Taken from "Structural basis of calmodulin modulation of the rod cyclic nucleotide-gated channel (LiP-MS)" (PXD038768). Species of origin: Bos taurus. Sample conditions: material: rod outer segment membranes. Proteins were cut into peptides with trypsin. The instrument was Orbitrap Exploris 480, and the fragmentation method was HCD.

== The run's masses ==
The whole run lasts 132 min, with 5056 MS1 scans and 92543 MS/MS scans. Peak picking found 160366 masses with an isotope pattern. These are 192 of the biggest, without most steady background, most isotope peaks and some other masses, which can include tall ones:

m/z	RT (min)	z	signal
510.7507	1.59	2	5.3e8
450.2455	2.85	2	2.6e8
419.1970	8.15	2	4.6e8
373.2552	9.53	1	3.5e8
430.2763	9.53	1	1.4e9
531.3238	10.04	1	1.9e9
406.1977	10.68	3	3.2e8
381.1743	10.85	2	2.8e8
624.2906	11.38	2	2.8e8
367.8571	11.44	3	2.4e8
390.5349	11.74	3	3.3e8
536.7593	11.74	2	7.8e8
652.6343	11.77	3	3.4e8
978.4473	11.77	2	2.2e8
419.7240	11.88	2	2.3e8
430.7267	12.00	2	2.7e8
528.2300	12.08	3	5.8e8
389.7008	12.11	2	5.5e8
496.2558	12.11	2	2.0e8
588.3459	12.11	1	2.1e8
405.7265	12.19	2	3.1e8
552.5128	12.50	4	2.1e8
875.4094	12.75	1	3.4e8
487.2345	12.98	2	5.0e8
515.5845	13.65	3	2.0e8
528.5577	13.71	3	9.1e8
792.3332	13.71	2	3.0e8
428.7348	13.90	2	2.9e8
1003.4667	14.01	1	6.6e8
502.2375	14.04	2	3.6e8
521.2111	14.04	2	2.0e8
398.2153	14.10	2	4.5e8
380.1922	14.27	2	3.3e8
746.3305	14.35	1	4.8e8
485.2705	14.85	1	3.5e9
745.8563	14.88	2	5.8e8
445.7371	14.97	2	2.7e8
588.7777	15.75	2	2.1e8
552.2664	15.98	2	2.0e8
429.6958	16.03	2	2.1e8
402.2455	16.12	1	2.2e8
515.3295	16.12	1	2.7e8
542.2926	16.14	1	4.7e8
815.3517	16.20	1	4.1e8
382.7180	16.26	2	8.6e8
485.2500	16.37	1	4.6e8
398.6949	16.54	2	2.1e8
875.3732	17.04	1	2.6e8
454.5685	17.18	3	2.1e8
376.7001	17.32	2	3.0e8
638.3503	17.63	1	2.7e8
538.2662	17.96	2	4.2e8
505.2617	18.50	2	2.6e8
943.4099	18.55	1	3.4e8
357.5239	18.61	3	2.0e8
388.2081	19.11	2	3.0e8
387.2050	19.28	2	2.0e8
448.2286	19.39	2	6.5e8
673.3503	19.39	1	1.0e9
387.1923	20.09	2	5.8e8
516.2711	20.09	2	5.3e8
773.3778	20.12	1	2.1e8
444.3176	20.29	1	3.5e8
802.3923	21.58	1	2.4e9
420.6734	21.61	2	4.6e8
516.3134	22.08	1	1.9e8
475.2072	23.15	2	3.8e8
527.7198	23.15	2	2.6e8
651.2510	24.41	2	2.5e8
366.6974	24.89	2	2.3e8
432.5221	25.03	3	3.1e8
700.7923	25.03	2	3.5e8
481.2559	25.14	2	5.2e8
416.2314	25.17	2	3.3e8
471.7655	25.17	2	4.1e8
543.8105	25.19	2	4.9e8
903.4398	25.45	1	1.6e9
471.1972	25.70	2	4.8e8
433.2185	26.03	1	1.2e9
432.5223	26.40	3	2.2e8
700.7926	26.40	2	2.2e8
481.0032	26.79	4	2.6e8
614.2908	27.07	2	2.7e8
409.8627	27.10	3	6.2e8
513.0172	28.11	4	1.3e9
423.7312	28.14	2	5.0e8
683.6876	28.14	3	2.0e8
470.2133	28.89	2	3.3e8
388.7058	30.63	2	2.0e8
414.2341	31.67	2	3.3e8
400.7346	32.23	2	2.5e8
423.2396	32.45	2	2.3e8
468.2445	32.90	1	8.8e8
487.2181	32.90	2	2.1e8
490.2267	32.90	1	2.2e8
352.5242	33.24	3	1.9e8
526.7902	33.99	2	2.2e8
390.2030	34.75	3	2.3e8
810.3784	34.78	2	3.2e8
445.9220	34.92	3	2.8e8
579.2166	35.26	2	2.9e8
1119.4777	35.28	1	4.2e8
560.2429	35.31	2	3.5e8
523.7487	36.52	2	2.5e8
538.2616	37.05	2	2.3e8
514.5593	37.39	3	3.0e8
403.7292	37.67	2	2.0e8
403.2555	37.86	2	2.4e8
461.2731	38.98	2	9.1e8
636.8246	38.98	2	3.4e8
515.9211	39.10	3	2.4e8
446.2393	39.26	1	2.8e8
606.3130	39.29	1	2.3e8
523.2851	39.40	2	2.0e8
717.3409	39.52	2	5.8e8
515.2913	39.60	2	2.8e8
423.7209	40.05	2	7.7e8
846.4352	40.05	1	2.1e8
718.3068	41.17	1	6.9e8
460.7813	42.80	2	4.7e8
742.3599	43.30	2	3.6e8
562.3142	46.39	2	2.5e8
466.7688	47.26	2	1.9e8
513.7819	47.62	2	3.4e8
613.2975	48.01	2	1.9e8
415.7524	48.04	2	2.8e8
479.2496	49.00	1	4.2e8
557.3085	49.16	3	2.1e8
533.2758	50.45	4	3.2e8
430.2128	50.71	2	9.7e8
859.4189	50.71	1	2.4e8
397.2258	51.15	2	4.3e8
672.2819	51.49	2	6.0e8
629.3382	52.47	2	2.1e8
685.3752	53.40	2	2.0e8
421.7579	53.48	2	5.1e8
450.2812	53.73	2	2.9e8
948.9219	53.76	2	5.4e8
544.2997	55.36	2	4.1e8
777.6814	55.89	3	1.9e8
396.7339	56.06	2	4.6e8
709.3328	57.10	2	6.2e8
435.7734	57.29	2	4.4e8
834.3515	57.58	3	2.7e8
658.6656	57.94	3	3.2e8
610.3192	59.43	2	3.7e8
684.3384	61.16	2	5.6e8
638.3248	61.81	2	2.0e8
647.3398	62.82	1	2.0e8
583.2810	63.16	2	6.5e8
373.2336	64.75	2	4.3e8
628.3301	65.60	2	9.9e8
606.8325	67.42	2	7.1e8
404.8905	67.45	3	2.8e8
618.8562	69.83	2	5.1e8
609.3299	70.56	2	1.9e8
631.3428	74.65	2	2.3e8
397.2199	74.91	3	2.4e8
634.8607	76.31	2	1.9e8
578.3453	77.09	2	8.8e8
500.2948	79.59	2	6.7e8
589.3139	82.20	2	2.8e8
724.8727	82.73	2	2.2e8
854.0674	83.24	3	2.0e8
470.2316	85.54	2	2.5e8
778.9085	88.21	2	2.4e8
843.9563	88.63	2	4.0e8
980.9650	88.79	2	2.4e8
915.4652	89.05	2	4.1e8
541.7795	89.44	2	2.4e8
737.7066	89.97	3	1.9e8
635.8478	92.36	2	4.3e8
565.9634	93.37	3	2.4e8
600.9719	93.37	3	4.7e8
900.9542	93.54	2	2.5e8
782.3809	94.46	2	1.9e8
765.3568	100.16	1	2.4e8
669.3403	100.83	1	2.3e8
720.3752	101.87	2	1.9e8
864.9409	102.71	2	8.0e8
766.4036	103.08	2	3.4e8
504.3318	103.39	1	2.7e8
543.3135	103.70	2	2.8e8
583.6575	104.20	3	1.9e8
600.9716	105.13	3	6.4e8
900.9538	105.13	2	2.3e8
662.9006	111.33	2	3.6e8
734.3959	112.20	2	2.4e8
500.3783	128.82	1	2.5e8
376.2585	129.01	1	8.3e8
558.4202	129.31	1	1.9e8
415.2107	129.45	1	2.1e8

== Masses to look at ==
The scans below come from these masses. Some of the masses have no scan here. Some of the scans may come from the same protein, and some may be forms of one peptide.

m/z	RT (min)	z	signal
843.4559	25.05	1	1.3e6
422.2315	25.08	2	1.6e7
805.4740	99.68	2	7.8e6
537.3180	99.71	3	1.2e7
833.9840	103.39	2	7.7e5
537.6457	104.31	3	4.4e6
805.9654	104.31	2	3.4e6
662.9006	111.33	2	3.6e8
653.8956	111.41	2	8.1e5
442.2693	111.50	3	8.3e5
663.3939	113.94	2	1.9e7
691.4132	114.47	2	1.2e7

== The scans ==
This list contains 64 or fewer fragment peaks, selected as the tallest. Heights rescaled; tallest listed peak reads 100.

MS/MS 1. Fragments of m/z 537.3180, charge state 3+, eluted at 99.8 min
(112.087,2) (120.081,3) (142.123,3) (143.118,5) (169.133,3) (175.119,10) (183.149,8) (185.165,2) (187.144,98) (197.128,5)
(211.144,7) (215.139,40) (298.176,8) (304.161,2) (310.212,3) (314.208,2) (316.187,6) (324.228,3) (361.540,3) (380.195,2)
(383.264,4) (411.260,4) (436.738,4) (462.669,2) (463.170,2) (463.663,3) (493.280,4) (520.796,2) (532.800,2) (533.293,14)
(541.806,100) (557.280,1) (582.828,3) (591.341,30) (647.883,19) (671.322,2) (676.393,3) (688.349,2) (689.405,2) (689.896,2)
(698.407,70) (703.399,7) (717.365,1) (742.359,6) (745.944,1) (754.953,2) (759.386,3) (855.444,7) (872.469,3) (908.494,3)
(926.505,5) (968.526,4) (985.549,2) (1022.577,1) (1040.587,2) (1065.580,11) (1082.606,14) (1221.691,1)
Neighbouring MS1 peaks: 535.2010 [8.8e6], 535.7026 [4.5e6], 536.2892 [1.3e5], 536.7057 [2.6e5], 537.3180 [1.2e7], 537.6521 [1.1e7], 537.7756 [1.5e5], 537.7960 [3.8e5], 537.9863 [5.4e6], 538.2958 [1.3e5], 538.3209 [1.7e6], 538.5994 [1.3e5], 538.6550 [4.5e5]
Peaks accounted for:
175.119: y1 +R
304.161: y2 +E
688.349: y5 +NNR
759.386: y6 +A
380.195: y6 2+
872.469: y7 +L
436.738: y7 2+
985.549: y8 +L
493.280: y8 2+
1082.606: y9 +P
541.806: y9 2+
591.341: y10 2+ +V
647.883: y11 2+ +L
698.407: y12 2+ +T
754.953: y13 2+ +L
215.139: b2 +TL
316.187: b3 +T
557.280: y4-NH3
671.322: y5-NH3
742.359: y6-NH3
855.444: y7-NH3
968.526: y8-NH3
1065.580: y9-NH3
532.800: y9-H2O 2+
533.293: y9-NH3 2+
582.828: y10-NH3 2+
689.405: y12-H2O 2+
689.896: y12-NH3 2+
745.944: y13-H2O 2+
197.128: b2-H2O
298.176: b3-H2O
411.260: b4-H2O
187.144: a2
183.149: internal-PL-CO
211.144: internal-PL
310.212: internal-LVP
314.208: internal-TLV
324.228: internal-PLL
112.087: R-NH3 immonium
Proposed peptide: TLTLVPLLANNRER
Certainty: 0.99
Protein: S-arrestin (SAG, P08168)

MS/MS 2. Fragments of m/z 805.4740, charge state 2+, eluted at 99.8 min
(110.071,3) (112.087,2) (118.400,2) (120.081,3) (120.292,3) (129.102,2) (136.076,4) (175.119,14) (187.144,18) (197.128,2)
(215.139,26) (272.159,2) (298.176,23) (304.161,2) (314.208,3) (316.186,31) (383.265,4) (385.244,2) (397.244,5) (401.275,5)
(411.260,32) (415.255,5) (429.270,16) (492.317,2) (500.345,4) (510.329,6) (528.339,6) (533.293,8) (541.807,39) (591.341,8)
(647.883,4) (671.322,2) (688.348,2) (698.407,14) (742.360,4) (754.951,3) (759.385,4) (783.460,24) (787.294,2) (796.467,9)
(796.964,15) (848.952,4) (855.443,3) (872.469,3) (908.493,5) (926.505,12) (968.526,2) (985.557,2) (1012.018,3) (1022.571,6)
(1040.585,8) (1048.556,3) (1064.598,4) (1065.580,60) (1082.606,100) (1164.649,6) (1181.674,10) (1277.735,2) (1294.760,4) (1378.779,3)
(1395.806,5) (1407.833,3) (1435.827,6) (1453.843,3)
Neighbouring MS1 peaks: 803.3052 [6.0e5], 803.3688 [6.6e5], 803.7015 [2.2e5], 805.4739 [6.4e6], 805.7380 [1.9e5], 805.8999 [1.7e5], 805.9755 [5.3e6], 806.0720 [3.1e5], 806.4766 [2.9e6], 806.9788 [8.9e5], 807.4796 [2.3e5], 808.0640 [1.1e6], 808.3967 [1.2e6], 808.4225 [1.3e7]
Same neutral mass as scan 1, at another charge and at about the same time. Recurring here: scan 1's y7, y8, y9, y9 2+, y10 2+, y11 2+, y12 2+ and y13 2+.
Peaks accounted for:
175.119: y1 +R
304.161: y2 +E
688.348: y5 +NNR
759.385: y6 +A
872.469: y7 +L
985.557: y8 +L
1082.606: y9 +P
541.807: y9 2+
1181.674: y10 +V
591.341: y10 2+
1294.760: y11 +L
647.883: y11 2+
1395.806: y12 +T
698.407: y12 2+
754.951: y13 2+ +L
215.139: b2 +TL
316.186: b3 +T
429.270: b4 +L
528.339: b5 +V
1435.827: b13
671.322: y5-NH3
742.360: y6-NH3
855.443: y7-NH3
968.526: y8-NH3
1064.598: y9-H2O
1065.580: y9-NH3
533.293: y9-NH3 2+
1164.649: y10-NH3
1277.735: y11-NH3
1378.779: y12-NH3
197.128: b2-H2O
298.176: b3-H2O
411.260: b4-H2O
510.329: b5-H2O
187.144: a2
401.275: a4
500.345: a5
1407.833: a13
796.467: p-H2O 2+
796.964: p-NH3 2+
314.208: internal-TLV
112.087: R-NH3 immonium
Proposed peptide: TLTLVPLLANNRER
Certainty: 0.99
Protein: S-arrestin (SAG, P08168)

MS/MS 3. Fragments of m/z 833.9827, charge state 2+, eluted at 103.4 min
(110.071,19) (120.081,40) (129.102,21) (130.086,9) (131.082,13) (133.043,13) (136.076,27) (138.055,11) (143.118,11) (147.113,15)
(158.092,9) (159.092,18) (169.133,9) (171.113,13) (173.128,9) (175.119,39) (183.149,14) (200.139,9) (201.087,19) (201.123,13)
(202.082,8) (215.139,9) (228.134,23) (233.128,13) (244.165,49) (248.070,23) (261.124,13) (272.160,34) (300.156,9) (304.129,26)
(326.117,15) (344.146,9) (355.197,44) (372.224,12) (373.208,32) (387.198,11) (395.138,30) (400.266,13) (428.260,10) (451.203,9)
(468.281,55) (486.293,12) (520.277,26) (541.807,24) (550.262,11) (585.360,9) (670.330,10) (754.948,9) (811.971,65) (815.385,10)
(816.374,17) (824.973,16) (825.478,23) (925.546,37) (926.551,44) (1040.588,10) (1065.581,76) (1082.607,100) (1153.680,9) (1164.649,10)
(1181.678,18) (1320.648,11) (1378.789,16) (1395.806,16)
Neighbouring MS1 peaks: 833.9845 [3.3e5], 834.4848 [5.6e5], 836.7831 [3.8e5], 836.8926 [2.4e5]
Peaks accounted for:
175.119: y1 +R
1082.607: y9
541.807: y9 2+
1181.678: y10 +V
1395.806: y12 +TL
754.948: y13 2+ +L
272.160: b2 +[+57.0215]-TL
373.208: b3 +T
486.293: b4 +L
585.360: b5 +V
158.092: y1-NH3
1065.581: y9-NH3
1164.649: y10-NH3
1378.789: y12-NH3
355.197: b3-H2O
468.281: b4-H2O
131.082: a1
244.165: a2
824.973: p-H2O 2+
215.139: internal-LT
825.478: p-H2O 2+ 13C
Proposed peptide: [+57.0215]-TLTLVPLLANNRER
Certainty: 0.40
Protein: S-arrestin (SAG, P08168), if the peptide is right

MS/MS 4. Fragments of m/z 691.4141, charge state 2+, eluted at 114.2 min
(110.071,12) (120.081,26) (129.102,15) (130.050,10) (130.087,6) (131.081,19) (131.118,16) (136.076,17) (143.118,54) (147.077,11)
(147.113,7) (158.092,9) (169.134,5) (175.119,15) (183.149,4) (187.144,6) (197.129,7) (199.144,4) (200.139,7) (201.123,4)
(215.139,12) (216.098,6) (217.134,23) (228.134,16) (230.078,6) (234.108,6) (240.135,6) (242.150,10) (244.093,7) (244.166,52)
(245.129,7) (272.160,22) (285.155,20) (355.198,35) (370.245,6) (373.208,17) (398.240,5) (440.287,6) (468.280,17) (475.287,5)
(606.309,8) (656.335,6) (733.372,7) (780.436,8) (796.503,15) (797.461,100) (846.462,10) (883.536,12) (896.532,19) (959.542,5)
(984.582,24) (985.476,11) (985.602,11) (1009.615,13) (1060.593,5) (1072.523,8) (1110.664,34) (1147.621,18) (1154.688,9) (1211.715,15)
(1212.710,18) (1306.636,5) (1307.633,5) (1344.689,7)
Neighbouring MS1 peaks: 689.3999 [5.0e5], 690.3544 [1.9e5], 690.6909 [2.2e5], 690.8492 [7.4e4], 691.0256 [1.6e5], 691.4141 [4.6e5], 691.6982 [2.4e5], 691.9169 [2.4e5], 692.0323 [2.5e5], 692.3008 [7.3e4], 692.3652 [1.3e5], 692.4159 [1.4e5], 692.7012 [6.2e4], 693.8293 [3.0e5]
Peaks accounted for:
175.119: y1 +R
797.461: y7
896.532: y8 +V
1009.615: y9 +L
1110.664: y10 +T
272.160: b2 +[+57.0215]-TL
373.208: b3 +T
158.092: y1-NH3
780.436: y7-NH3
355.198: b3-H2O
468.280: b4-H2O
131.081: a1
244.166: a2
Proposed peptide: [+57.0215]-TLTLVPLLANNR
Certainty: 0.30
Protein: S-arrestin (SAG, P08168), if the peptide is right

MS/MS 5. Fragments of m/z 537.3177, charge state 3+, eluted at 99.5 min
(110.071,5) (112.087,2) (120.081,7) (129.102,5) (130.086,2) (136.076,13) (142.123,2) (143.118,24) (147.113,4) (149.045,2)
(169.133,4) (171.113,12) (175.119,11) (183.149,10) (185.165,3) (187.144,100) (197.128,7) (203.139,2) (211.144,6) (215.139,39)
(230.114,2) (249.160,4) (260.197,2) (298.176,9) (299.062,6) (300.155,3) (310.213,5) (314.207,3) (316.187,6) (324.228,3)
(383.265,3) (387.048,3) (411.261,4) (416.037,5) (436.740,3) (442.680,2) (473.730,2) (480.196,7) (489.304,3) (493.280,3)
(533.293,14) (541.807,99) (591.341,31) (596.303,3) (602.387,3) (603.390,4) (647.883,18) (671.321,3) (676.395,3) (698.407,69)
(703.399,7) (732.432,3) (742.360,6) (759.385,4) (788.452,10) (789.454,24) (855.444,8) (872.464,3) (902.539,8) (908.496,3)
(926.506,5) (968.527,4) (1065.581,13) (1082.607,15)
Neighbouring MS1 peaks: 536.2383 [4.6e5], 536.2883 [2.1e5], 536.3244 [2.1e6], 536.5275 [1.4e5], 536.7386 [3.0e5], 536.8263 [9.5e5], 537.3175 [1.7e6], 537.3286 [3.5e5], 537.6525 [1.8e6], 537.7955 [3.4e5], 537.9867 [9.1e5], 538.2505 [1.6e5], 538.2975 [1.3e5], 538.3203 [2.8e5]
Same precursor as scan 1 and at about the same time. Recurring here: that scan's y7, y7 2+, y8 2+, y9, y9 2+, y10 2+, y11 2+ and y12 2+.
Peaks accounted for:
175.119: y1 +R
759.385: y6
872.464: y7 +L
436.740: y7 2+
493.280: y8 2+ +L
1082.607: y9 +P
541.807: y9 2+
591.341: y10 2+ +V
647.883: y11 2+ +L
698.407: y12 2+ +T
215.139: b2 +TL
316.187: b3 +T
671.321: y5-NH3
742.360: y6-NH3
855.444: y7-NH3
968.527: y8-NH3
1065.581: y9-NH3
533.293: y9-NH3 2+
197.128: b2-H2O
298.176: b3-H2O
411.261: b4-H2O
187.144: a2
183.149: internal-PL-CO
211.144: internal-PL
310.213: internal-LVP
314.207: internal-TLV
324.228: internal-PLL
112.087: R-NH3 immonium
Proposed peptide: TLTLVPLLANNRER
Certainty: 0.99
Protein: S-arrestin (SAG, P08168)

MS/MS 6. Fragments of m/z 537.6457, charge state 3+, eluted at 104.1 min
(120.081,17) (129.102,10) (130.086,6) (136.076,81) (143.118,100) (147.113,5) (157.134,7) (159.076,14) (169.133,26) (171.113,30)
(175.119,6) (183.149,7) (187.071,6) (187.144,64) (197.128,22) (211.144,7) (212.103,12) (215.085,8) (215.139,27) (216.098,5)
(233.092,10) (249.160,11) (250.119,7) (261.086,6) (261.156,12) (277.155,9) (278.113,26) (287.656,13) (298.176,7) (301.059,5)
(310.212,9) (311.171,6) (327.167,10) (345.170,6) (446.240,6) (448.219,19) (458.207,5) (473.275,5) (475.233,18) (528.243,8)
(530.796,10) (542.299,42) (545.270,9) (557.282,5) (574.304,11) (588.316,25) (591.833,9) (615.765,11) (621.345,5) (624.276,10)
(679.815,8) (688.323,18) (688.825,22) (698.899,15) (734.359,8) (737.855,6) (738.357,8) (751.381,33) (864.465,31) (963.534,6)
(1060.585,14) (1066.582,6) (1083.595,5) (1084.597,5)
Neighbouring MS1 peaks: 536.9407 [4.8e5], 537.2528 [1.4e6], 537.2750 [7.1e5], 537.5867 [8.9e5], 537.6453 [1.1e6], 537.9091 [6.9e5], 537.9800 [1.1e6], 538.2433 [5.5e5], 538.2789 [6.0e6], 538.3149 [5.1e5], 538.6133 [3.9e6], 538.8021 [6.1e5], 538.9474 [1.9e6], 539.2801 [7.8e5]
Against scan 2, this peptide measures about 0.98 Da heavier. The peaks in common include scan 2's b2 and y1. Shifted by that mass, divided by the ion's charge: that scan's y9 to 1083.595, y9 2+ to 542.299, y10 2+ to 591.833, y12 2+ to 698.899.
Peaks accounted for:
175.119: y1 +R
574.304: y4 +NRE
287.656: y4 2+
345.170: y5 2+ +N[+0.9840]
1083.595: y9
542.299: y9 2+
591.833: y10 2+ +V
698.899: y12 2+ +TL
215.139: b2 +TL
557.282: y4-NH3
197.128: b2-H2O
298.176: b3-H2O
187.144: a2
310.212: internal-LVP
1084.597: y9 13C
Proposed peptide: TLTLVPLLAN[+0.9840]NRER
Certainty: 0.90
Protein: S-arrestin (SAG, P08168)

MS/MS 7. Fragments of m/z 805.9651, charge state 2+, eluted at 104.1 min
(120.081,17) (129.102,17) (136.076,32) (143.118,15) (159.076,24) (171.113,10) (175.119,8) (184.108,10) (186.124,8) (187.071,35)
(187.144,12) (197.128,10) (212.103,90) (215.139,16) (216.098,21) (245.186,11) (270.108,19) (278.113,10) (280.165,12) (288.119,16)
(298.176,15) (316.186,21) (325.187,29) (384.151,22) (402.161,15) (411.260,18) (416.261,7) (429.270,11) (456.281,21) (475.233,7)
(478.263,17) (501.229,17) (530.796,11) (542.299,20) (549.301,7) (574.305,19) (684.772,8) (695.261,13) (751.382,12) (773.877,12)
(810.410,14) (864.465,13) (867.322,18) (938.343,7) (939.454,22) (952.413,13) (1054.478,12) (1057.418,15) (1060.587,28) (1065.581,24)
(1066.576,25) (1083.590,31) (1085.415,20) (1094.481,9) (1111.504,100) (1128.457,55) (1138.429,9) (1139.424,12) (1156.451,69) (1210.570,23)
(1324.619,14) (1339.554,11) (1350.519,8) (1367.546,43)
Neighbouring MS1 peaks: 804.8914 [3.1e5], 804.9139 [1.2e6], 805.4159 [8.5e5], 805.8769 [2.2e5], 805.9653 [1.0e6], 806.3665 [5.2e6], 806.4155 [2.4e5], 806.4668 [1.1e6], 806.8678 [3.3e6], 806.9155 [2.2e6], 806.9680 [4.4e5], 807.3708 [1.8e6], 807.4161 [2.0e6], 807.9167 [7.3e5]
Same neutral mass as scan 6, at another charge and at about the same time. The peaks in common include that scan's b2, y1, y4, y9 and y9 2+.
Peaks accounted for:
175.119: y1 +R
574.305: y4 +NRE
1083.590: y9
542.299: y9 2+
215.139: b2 +TL
316.186: b3 +T
429.270: b4 +L
1065.581: y9-H2O
197.128: b2-H2O
298.176: b3-H2O
411.260: b4-H2O
187.144: a2
1066.576: y9-H2O 13C
Proposed peptide: TLTLVPLLAN[+0.9840]NRER
Certainty: 0.55
Protein: S-arrestin (SAG, P08168), if the peptide is right

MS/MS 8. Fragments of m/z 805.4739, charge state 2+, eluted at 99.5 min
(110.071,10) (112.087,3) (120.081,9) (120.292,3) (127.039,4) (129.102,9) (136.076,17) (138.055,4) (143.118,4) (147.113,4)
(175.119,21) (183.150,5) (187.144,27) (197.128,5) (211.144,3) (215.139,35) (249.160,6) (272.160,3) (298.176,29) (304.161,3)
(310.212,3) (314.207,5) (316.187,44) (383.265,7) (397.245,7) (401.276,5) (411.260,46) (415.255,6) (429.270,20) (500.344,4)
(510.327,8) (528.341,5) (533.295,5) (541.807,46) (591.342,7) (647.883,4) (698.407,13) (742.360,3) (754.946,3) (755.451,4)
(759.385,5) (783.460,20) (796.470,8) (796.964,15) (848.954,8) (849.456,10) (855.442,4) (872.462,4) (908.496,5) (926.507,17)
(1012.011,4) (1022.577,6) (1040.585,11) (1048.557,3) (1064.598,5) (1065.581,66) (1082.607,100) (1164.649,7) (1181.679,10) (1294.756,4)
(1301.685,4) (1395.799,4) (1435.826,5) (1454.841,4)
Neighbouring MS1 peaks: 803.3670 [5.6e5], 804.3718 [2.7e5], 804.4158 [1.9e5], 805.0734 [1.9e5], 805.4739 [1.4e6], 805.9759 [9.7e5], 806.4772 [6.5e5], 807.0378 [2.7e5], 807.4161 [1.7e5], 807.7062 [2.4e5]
The same precursor as scan 2 and at about the same time. The peaks in common include that scan's y9 2+, y10, y10 2+, y11, y11 2+, y12, y12 2+ and y13 2+.
Peaks accounted for:
175.119: y1 +R
304.161: y2 +E
759.385: y6
872.462: y7 +L
1082.607: y9 +PL
541.807: y9 2+
1181.679: y10 +V
591.342: y10 2+
1294.756: y11 +L
647.883: y11 2+
1395.799: y12 +T
698.407: y12 2+
754.946: y13 2+ +L
215.139: b2 +TL
316.187: b3 +T
429.270: b4 +L
528.341: b5 +V
1435.826: b13
742.360: y6-NH3
855.442: y7-NH3
1064.598: y9-H2O
1065.581: y9-NH3
533.295: y9-NH3 2+
1164.649: y10-NH3
197.128: b2-H2O
298.176: b3-H2O
411.260: b4-H2O
510.327: b5-H2O
187.144: a2
401.276: a4
500.344: a5
796.470: p-H2O 2+
796.964: p-NH3 2+
183.150: internal-PL-CO
211.144: internal-PL
310.212: internal-LVP
314.207: internal-TLV
112.087: R-NH3 immonium
755.451: y13 2+ 13C
Proposed peptide: TLTLVPLLANNRER
Certainty: 0.99
Protein: S-arrestin (SAG, P08168)

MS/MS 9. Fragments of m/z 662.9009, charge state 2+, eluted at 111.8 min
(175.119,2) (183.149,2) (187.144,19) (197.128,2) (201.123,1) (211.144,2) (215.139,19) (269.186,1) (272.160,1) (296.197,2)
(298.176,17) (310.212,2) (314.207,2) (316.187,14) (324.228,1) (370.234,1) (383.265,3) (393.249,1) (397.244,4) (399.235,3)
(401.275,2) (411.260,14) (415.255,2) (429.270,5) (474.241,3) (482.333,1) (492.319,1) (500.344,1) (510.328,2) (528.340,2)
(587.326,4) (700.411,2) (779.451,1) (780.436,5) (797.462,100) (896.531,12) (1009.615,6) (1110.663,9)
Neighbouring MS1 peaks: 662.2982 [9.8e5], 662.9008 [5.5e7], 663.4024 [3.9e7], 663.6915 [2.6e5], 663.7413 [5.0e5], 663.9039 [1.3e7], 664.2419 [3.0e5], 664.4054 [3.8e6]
Against scan 5, this peptide measures about 285.14 Da lighter. Recurring here: scan 5's b2, b3 and y1. Shifted by that mass, divided by the ion's charge: that scan's y6 to 474.241 (y4 here), y7 to 587.326 (y5 here), y9 to 797.462 (y7 here), y9 2+ to 399.235 (y7 2+ here).
Peaks accounted for:
175.119: y1 +R
474.241: y4 +ANN
587.326: y5 +L
700.411: y6 +L
797.462: y7 +P
399.235: y7 2+
896.531: y8 +V
1009.615: y9 +L
1110.663: y10 +T
215.139: b2 +TL
316.187: b3 +T
429.270: b4 +L
528.340: b5 +V
780.436: y7-NH3
197.128: b2-H2O
298.176: b3-H2O
411.260: b4-H2O
510.328: b5-H2O
187.144: a2
401.275: a4
500.344: a5
183.149: internal-PL-CO
211.144: internal-PL
296.197: internal-TLV-H2O
310.212: internal-LVP
314.207: internal-TLV
324.228: internal-PLL
Proposed peptide: TLTLVPLLANNR
Certainty: 0.99
Protein: S-arrestin (SAG, P08168)

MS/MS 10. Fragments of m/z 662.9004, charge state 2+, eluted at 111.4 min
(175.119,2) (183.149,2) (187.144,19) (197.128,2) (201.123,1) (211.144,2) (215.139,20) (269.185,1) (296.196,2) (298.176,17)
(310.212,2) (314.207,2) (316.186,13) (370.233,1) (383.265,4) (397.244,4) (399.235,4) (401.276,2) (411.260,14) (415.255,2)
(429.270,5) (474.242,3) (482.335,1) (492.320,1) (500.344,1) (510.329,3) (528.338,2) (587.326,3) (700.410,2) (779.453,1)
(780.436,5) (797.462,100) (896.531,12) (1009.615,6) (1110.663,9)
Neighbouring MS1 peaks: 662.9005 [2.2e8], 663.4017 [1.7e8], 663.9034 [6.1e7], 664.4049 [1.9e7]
The same precursor as scan 9 and at about the same time. Recurring here: scan 9's y4, y5, y6, y7, y7 2+, y8, y9 and y10.
Peaks accounted for:
175.119: y1 +R
474.242: y4 +ANN
587.326: y5 +L
700.410: y6 +L
797.462: y7 +P
399.235: y7 2+
896.531: y8 +V
1009.615: y9 +L
1110.663: y10 +T
215.139: b2 +TL
316.186: b3 +T
429.270: b4 +L
528.338: b5 +V
780.436: y7-NH3
197.128: b2-H2O
298.176: b3-H2O
411.260: b4-H2O
510.329: b5-H2O
187.144: a2
401.276: a4
500.344: a5
183.149: internal-PL-CO
211.144: internal-PL
296.196: internal-TLV-H2O
310.212: internal-LVP
314.207: internal-TLV
Proposed peptide: TLTLVPLLANNR
Certainty: 0.99
Protein: S-arrestin (SAG, P08168)

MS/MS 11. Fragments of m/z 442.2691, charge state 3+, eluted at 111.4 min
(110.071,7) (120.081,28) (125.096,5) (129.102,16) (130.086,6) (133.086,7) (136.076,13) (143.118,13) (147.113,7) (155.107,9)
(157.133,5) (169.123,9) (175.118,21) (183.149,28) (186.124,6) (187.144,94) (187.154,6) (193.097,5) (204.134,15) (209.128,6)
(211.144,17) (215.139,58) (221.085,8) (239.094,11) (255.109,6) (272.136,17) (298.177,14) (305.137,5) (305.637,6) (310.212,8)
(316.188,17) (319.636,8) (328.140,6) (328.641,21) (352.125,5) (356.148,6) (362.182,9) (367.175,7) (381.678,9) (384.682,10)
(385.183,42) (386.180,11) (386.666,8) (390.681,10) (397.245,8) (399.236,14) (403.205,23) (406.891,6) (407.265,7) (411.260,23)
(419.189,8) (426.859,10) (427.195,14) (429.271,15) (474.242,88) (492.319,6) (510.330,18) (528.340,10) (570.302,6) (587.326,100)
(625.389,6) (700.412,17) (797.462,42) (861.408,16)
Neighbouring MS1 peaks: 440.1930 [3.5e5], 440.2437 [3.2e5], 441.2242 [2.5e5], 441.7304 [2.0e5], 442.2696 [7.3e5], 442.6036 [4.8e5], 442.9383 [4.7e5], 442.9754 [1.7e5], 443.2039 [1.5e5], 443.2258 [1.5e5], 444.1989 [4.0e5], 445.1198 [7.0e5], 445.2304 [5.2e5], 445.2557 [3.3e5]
The same neutral mass as scan 10, in a different charge state and at about the same time. The peaks in common include that scan's b4, b5, y1, y4, y5, y6, y7 and y7 2+.
Peaks accounted for:
175.118: y1 +R
403.205: y3 +NN
474.242: y4 +A
587.326: y5 +L
700.412: y6 +L
797.462: y7 +P
399.236: y7 2+
215.139: b2 +TL
316.188: b3 +T
429.271: b4 +L
528.340: b5 +V
625.389: b6 +P
272.136: y2-NH3
386.180: y3-NH3
570.302: y5-NH3
298.177: b3-H2O
411.260: b4-H2O
510.330: b5-H2O
187.144: a2
183.149: internal-PL-CO
211.144: internal-PL
310.212: internal-LVP
Proposed peptide: TLTLVPLLANNR
Certainty: 0.99
Protein: S-arrestin (SAG, P08168)

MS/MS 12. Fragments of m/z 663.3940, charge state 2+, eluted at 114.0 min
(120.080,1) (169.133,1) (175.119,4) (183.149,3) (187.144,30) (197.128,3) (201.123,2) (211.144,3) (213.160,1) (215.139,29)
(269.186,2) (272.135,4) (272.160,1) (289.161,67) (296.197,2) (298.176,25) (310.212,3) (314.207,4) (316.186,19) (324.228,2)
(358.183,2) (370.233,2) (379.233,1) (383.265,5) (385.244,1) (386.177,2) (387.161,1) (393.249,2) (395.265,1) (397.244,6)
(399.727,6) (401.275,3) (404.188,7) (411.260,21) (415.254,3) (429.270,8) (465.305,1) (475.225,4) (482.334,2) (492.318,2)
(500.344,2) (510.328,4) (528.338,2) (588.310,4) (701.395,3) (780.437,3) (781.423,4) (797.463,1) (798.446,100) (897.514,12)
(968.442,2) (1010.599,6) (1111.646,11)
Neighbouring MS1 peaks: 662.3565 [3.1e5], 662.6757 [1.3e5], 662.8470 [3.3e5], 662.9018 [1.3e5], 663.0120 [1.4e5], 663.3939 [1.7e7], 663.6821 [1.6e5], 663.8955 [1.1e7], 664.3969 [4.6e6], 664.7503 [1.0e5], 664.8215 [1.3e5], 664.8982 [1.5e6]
Compared with scan 9, the neutral mass is about 0.99 Da heavier. The peaks in common include scan 9's b2, b3, b4, b5 and y1. Moved by the same mass, divided by the ion's charge: that scan's y4 to 475.225, y5 to 588.310, y6 to 701.395, y7 to 798.446, y7 2+ to 399.727.
Peaks accounted for:
175.119: y1 +R
289.161: y2 +N
404.188: y3 +N[+0.9840]
475.225: y4 +A
588.310: y5 +L
701.395: y6 +L
798.446: y7 +P
399.727: y7 2+
897.514: y8 +V
1010.599: y9 +L
1111.646: y10 +T
215.139: b2 +TL
316.186: b3 +T
429.270: b4 +L
528.338: b5 +V
272.135: y2-NH3
386.177: y3-H2O
387.161: y3-NH3
781.423: y7-NH3
197.128: b2-H2O
298.176: b3-H2O
411.260: b4-H2O
510.328: b5-H2O
187.144: a2
401.275: a4
500.344: a5
183.149: internal-PL-CO
211.144: internal-PL
213.160: internal-LV
296.197: internal-TLV-H2O
310.212: internal-LVP
314.207: internal-TLV
324.228: internal-PLL
395.265: internal-PLLA
Proposed peptide: TLTLVPLLAN[+0.9840]NR
Certainty: 0.99
Protein: S-arrestin (SAG, P08168)

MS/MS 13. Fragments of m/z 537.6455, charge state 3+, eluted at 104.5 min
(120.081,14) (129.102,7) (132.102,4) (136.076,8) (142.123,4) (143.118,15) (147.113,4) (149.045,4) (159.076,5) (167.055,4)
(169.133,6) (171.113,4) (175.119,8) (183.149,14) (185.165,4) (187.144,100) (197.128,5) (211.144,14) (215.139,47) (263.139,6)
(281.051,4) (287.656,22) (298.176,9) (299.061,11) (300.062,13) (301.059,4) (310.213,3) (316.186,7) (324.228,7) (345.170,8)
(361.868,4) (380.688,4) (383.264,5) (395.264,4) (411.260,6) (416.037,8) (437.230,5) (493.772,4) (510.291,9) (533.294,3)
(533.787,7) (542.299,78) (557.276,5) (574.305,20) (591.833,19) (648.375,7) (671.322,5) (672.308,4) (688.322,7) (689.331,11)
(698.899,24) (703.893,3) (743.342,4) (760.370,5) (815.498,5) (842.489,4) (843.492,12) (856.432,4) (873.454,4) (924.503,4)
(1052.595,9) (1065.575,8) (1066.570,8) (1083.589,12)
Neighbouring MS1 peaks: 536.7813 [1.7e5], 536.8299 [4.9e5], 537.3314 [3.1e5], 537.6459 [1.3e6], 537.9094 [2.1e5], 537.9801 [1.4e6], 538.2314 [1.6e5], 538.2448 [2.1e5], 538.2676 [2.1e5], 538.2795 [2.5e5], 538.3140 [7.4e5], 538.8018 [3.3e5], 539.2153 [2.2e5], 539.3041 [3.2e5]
Same precursor as scan 6 and at about the same time. Shared peaks include scan 6's y1, y4, y4 2+, y5 2+, y9, y9 2+, y10 2+ and y12 2+.
Peaks accounted for:
175.119: y1 +R
574.305: y4 +NRE
287.656: y4 2+
689.331: y5 +N[+0.9840]
345.170: y5 2+
760.370: y6 +A
380.688: y6 2+
873.454: y7 +L
437.230: y7 2+
493.772: y8 2+ +L
1083.589: y9 +P
542.299: y9 2+
591.833: y10 2+ +V
648.375: y11 2+ +L
698.899: y12 2+ +T
215.139: b2 +TL
316.186: b3 +T
557.276: y4-NH3
671.322: y5-H2O
672.308: y5-NH3
743.342: y6-NH3
856.432: y7-NH3
1065.575: y9-H2O
1066.570: y9-NH3
533.294: y9-H2O 2+
533.787: y9-NH3 2+
197.128: b2-H2O
298.176: b3-H2O
411.260: b4-H2O
187.144: a2
183.149: internal-PL-CO
211.144: internal-PL
310.213: internal-LVP
324.228: internal-PLL
395.264: internal-PLLA
510.291: internal-PLLAN[+0.9840]
Proposed peptide: TLTLVPLLAN[+0.9840]NRER
Certainty: 0.99
Protein: S-arrestin (SAG, P08168)

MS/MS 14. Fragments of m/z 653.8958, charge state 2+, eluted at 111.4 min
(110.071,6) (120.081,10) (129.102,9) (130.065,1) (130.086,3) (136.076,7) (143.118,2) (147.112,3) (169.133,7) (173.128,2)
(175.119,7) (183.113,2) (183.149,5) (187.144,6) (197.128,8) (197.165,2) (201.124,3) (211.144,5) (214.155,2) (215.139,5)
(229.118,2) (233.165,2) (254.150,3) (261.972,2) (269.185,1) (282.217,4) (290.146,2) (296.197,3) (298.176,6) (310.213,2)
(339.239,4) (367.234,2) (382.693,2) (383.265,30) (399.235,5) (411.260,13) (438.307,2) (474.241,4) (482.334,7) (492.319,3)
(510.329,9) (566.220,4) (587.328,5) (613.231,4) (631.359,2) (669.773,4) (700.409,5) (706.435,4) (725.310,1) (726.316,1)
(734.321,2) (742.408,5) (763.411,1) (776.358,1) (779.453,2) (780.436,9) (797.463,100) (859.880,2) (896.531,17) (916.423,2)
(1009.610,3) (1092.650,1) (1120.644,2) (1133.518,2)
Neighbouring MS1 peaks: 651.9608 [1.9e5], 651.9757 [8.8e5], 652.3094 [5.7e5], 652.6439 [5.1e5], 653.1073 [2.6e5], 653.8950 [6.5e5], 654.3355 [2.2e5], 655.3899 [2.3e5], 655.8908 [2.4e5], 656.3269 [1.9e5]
Relative to scan 11, this peptide measures about 18.01 Da lighter. Shared peaks include that scan's b2, y1, y4, y5, y6, y7 and y7 2+. Moved by the same mass: scan 11's b3 to 298.176, b4 to 411.260, b5 to 510.329.
Peaks accounted for:
175.119: y1 +R
474.241: y4 +ANN
587.328: y5 +L
700.409: y6 +L
797.463: y7 +P
399.235: y7 2+
896.531: y8 +V
1009.610: y9 +L
1092.650: y10 +T[-18.0106]
215.139: b2 +TL
298.176: b3 +T[-18.0106]
411.260: b4 +L
510.329: b5 +V
780.436: y7-NH3
197.128: b2-H2O
492.319: b5-H2O
187.144: a2
383.265: a4
482.334: a5
183.149: internal-PL-CO
211.144: internal-PL
296.197: internal-T[-18.0106]LV
310.213: internal-LT[-18.0106]L
Proposed peptide: TLT[-18.0106]LVPLLANNR
Certainty: 0.85
Protein: S-arrestin (SAG, P08168)

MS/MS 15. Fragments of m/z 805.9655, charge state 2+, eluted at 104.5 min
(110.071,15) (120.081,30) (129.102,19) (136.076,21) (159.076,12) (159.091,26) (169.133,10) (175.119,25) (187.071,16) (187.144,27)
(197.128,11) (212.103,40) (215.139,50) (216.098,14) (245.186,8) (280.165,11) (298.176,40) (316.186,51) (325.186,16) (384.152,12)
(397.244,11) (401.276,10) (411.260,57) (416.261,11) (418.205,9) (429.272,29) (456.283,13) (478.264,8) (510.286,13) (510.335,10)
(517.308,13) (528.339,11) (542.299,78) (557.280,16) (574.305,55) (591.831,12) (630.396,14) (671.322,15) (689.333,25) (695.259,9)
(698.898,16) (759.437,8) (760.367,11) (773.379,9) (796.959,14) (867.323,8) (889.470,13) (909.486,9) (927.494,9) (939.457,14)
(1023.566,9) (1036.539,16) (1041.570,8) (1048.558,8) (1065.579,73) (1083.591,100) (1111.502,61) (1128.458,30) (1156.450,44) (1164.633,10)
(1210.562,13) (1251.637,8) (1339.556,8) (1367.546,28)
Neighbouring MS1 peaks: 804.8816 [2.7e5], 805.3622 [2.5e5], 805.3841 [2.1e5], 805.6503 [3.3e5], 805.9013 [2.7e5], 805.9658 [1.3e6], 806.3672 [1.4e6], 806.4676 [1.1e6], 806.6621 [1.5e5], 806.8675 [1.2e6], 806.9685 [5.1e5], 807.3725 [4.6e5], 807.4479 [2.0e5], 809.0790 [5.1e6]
The same neutral mass as scan 6, at another charge and at about the same time. Recurring here: that scan's b2, y1, y4, y9, y9 2+, y10 2+ and y12 2+.
Peaks accounted for:
175.119: y1 +R
574.305: y4 +NRE
689.333: y5 +N[+0.9840]
760.367: y6 +A
1083.591: y9 +PLL
542.299: y9 2+
591.831: y10 2+ +V
698.898: y12 2+ +TL
215.139: b2 +TL
316.186: b3 +T
429.272: b4 +L
528.339: b5 +V
557.280: y4-NH3
671.322: y5-H2O
1065.579: y9-H2O
197.128: b2-H2O
298.176: b3-H2O
411.260: b4-H2O
187.144: a2
401.276: a4
796.959: p-H2O 2+
159.076: internal-AN[+0.9840]-CO
187.071: internal-AN[+0.9840]
Proposed peptide: TLTLVPLLAN[+0.9840]NRER
Certainty: 0.90
Protein: S-arrestin (SAG, P08168)

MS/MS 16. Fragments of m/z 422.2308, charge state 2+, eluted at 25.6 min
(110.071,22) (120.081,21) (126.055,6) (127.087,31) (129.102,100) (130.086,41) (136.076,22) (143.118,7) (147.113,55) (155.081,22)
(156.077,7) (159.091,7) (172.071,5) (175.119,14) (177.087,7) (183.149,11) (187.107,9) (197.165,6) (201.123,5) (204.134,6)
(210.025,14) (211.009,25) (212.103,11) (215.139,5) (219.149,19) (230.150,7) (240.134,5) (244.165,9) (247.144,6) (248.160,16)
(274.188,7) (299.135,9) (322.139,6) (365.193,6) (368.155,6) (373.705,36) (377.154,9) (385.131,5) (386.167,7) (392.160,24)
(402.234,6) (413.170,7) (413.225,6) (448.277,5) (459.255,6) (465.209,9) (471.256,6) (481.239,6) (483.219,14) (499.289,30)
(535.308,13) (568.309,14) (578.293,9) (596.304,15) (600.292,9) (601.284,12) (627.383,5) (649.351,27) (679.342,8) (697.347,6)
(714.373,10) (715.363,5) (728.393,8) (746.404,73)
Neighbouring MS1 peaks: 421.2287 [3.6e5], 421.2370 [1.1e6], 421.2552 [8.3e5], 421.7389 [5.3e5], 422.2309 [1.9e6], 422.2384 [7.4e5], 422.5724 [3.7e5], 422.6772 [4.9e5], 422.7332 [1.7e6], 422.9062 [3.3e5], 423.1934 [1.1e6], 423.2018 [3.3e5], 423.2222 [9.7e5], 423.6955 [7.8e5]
Peaks accounted for:
147.113: y1 +K
248.160: y2 +T
448.277: y4 +SL
535.308: y5 +S
649.351: y6 +N
746.404: y7 +P
373.705: y7 2+
483.219: b5
596.304: b6 +L
697.347: b7 +T
129.102: y1-H2O
130.086: y1-NH3
230.150: y2-H2O
728.393: y7-H2O
365.193: y7-NH3 2+
465.209: b5-H2O
578.293: b6-H2O
679.342: b7-H2O
568.309: a6
413.225: p-H2O 2+
299.135: internal-PNS
386.167: internal-PNSS
Proposed peptide: PPNSSLTK
Certainty: 0.99
Protein: S-arrestin (SAG, P08168)

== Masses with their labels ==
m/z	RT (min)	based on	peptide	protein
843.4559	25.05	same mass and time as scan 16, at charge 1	PPNSSLTK	SAG
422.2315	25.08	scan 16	PPNSSLTK	SAG
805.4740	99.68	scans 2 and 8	TLTLVPLLANNRER	SAG
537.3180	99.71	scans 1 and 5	TLTLVPLLANNRER	SAG
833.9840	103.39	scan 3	[+57.0215]-TLTLVPLLANNRER (only a guess)	SAG, if the peptide is right
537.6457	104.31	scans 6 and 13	TLTLVPLLAN[+0.9840]NRER	SAG
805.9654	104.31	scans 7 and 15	TLTLVPLLAN[+0.9840]NRER	SAG
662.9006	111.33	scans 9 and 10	TLTLVPLLANNR	SAG
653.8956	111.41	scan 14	TLT[-18.0106]LVPLLANNR	SAG
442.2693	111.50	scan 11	TLTLVPLLANNR	SAG
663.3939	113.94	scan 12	TLTLVPLLAN[+0.9840]NR	SAG
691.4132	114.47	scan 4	[+57.0215]-TLTLVPLLANNR (only a guess)	SAG, if the peptide is right

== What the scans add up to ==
- Scans 1, 2, 5, 6, 8, 9, 10, 11, 12, 13, 14, 15 and 16: 3 peptides of S-arrestin (SAG, P08168). These scans cover residues 269-290 of its 404 residues. Scans 3, 4 and 7 may belong here too.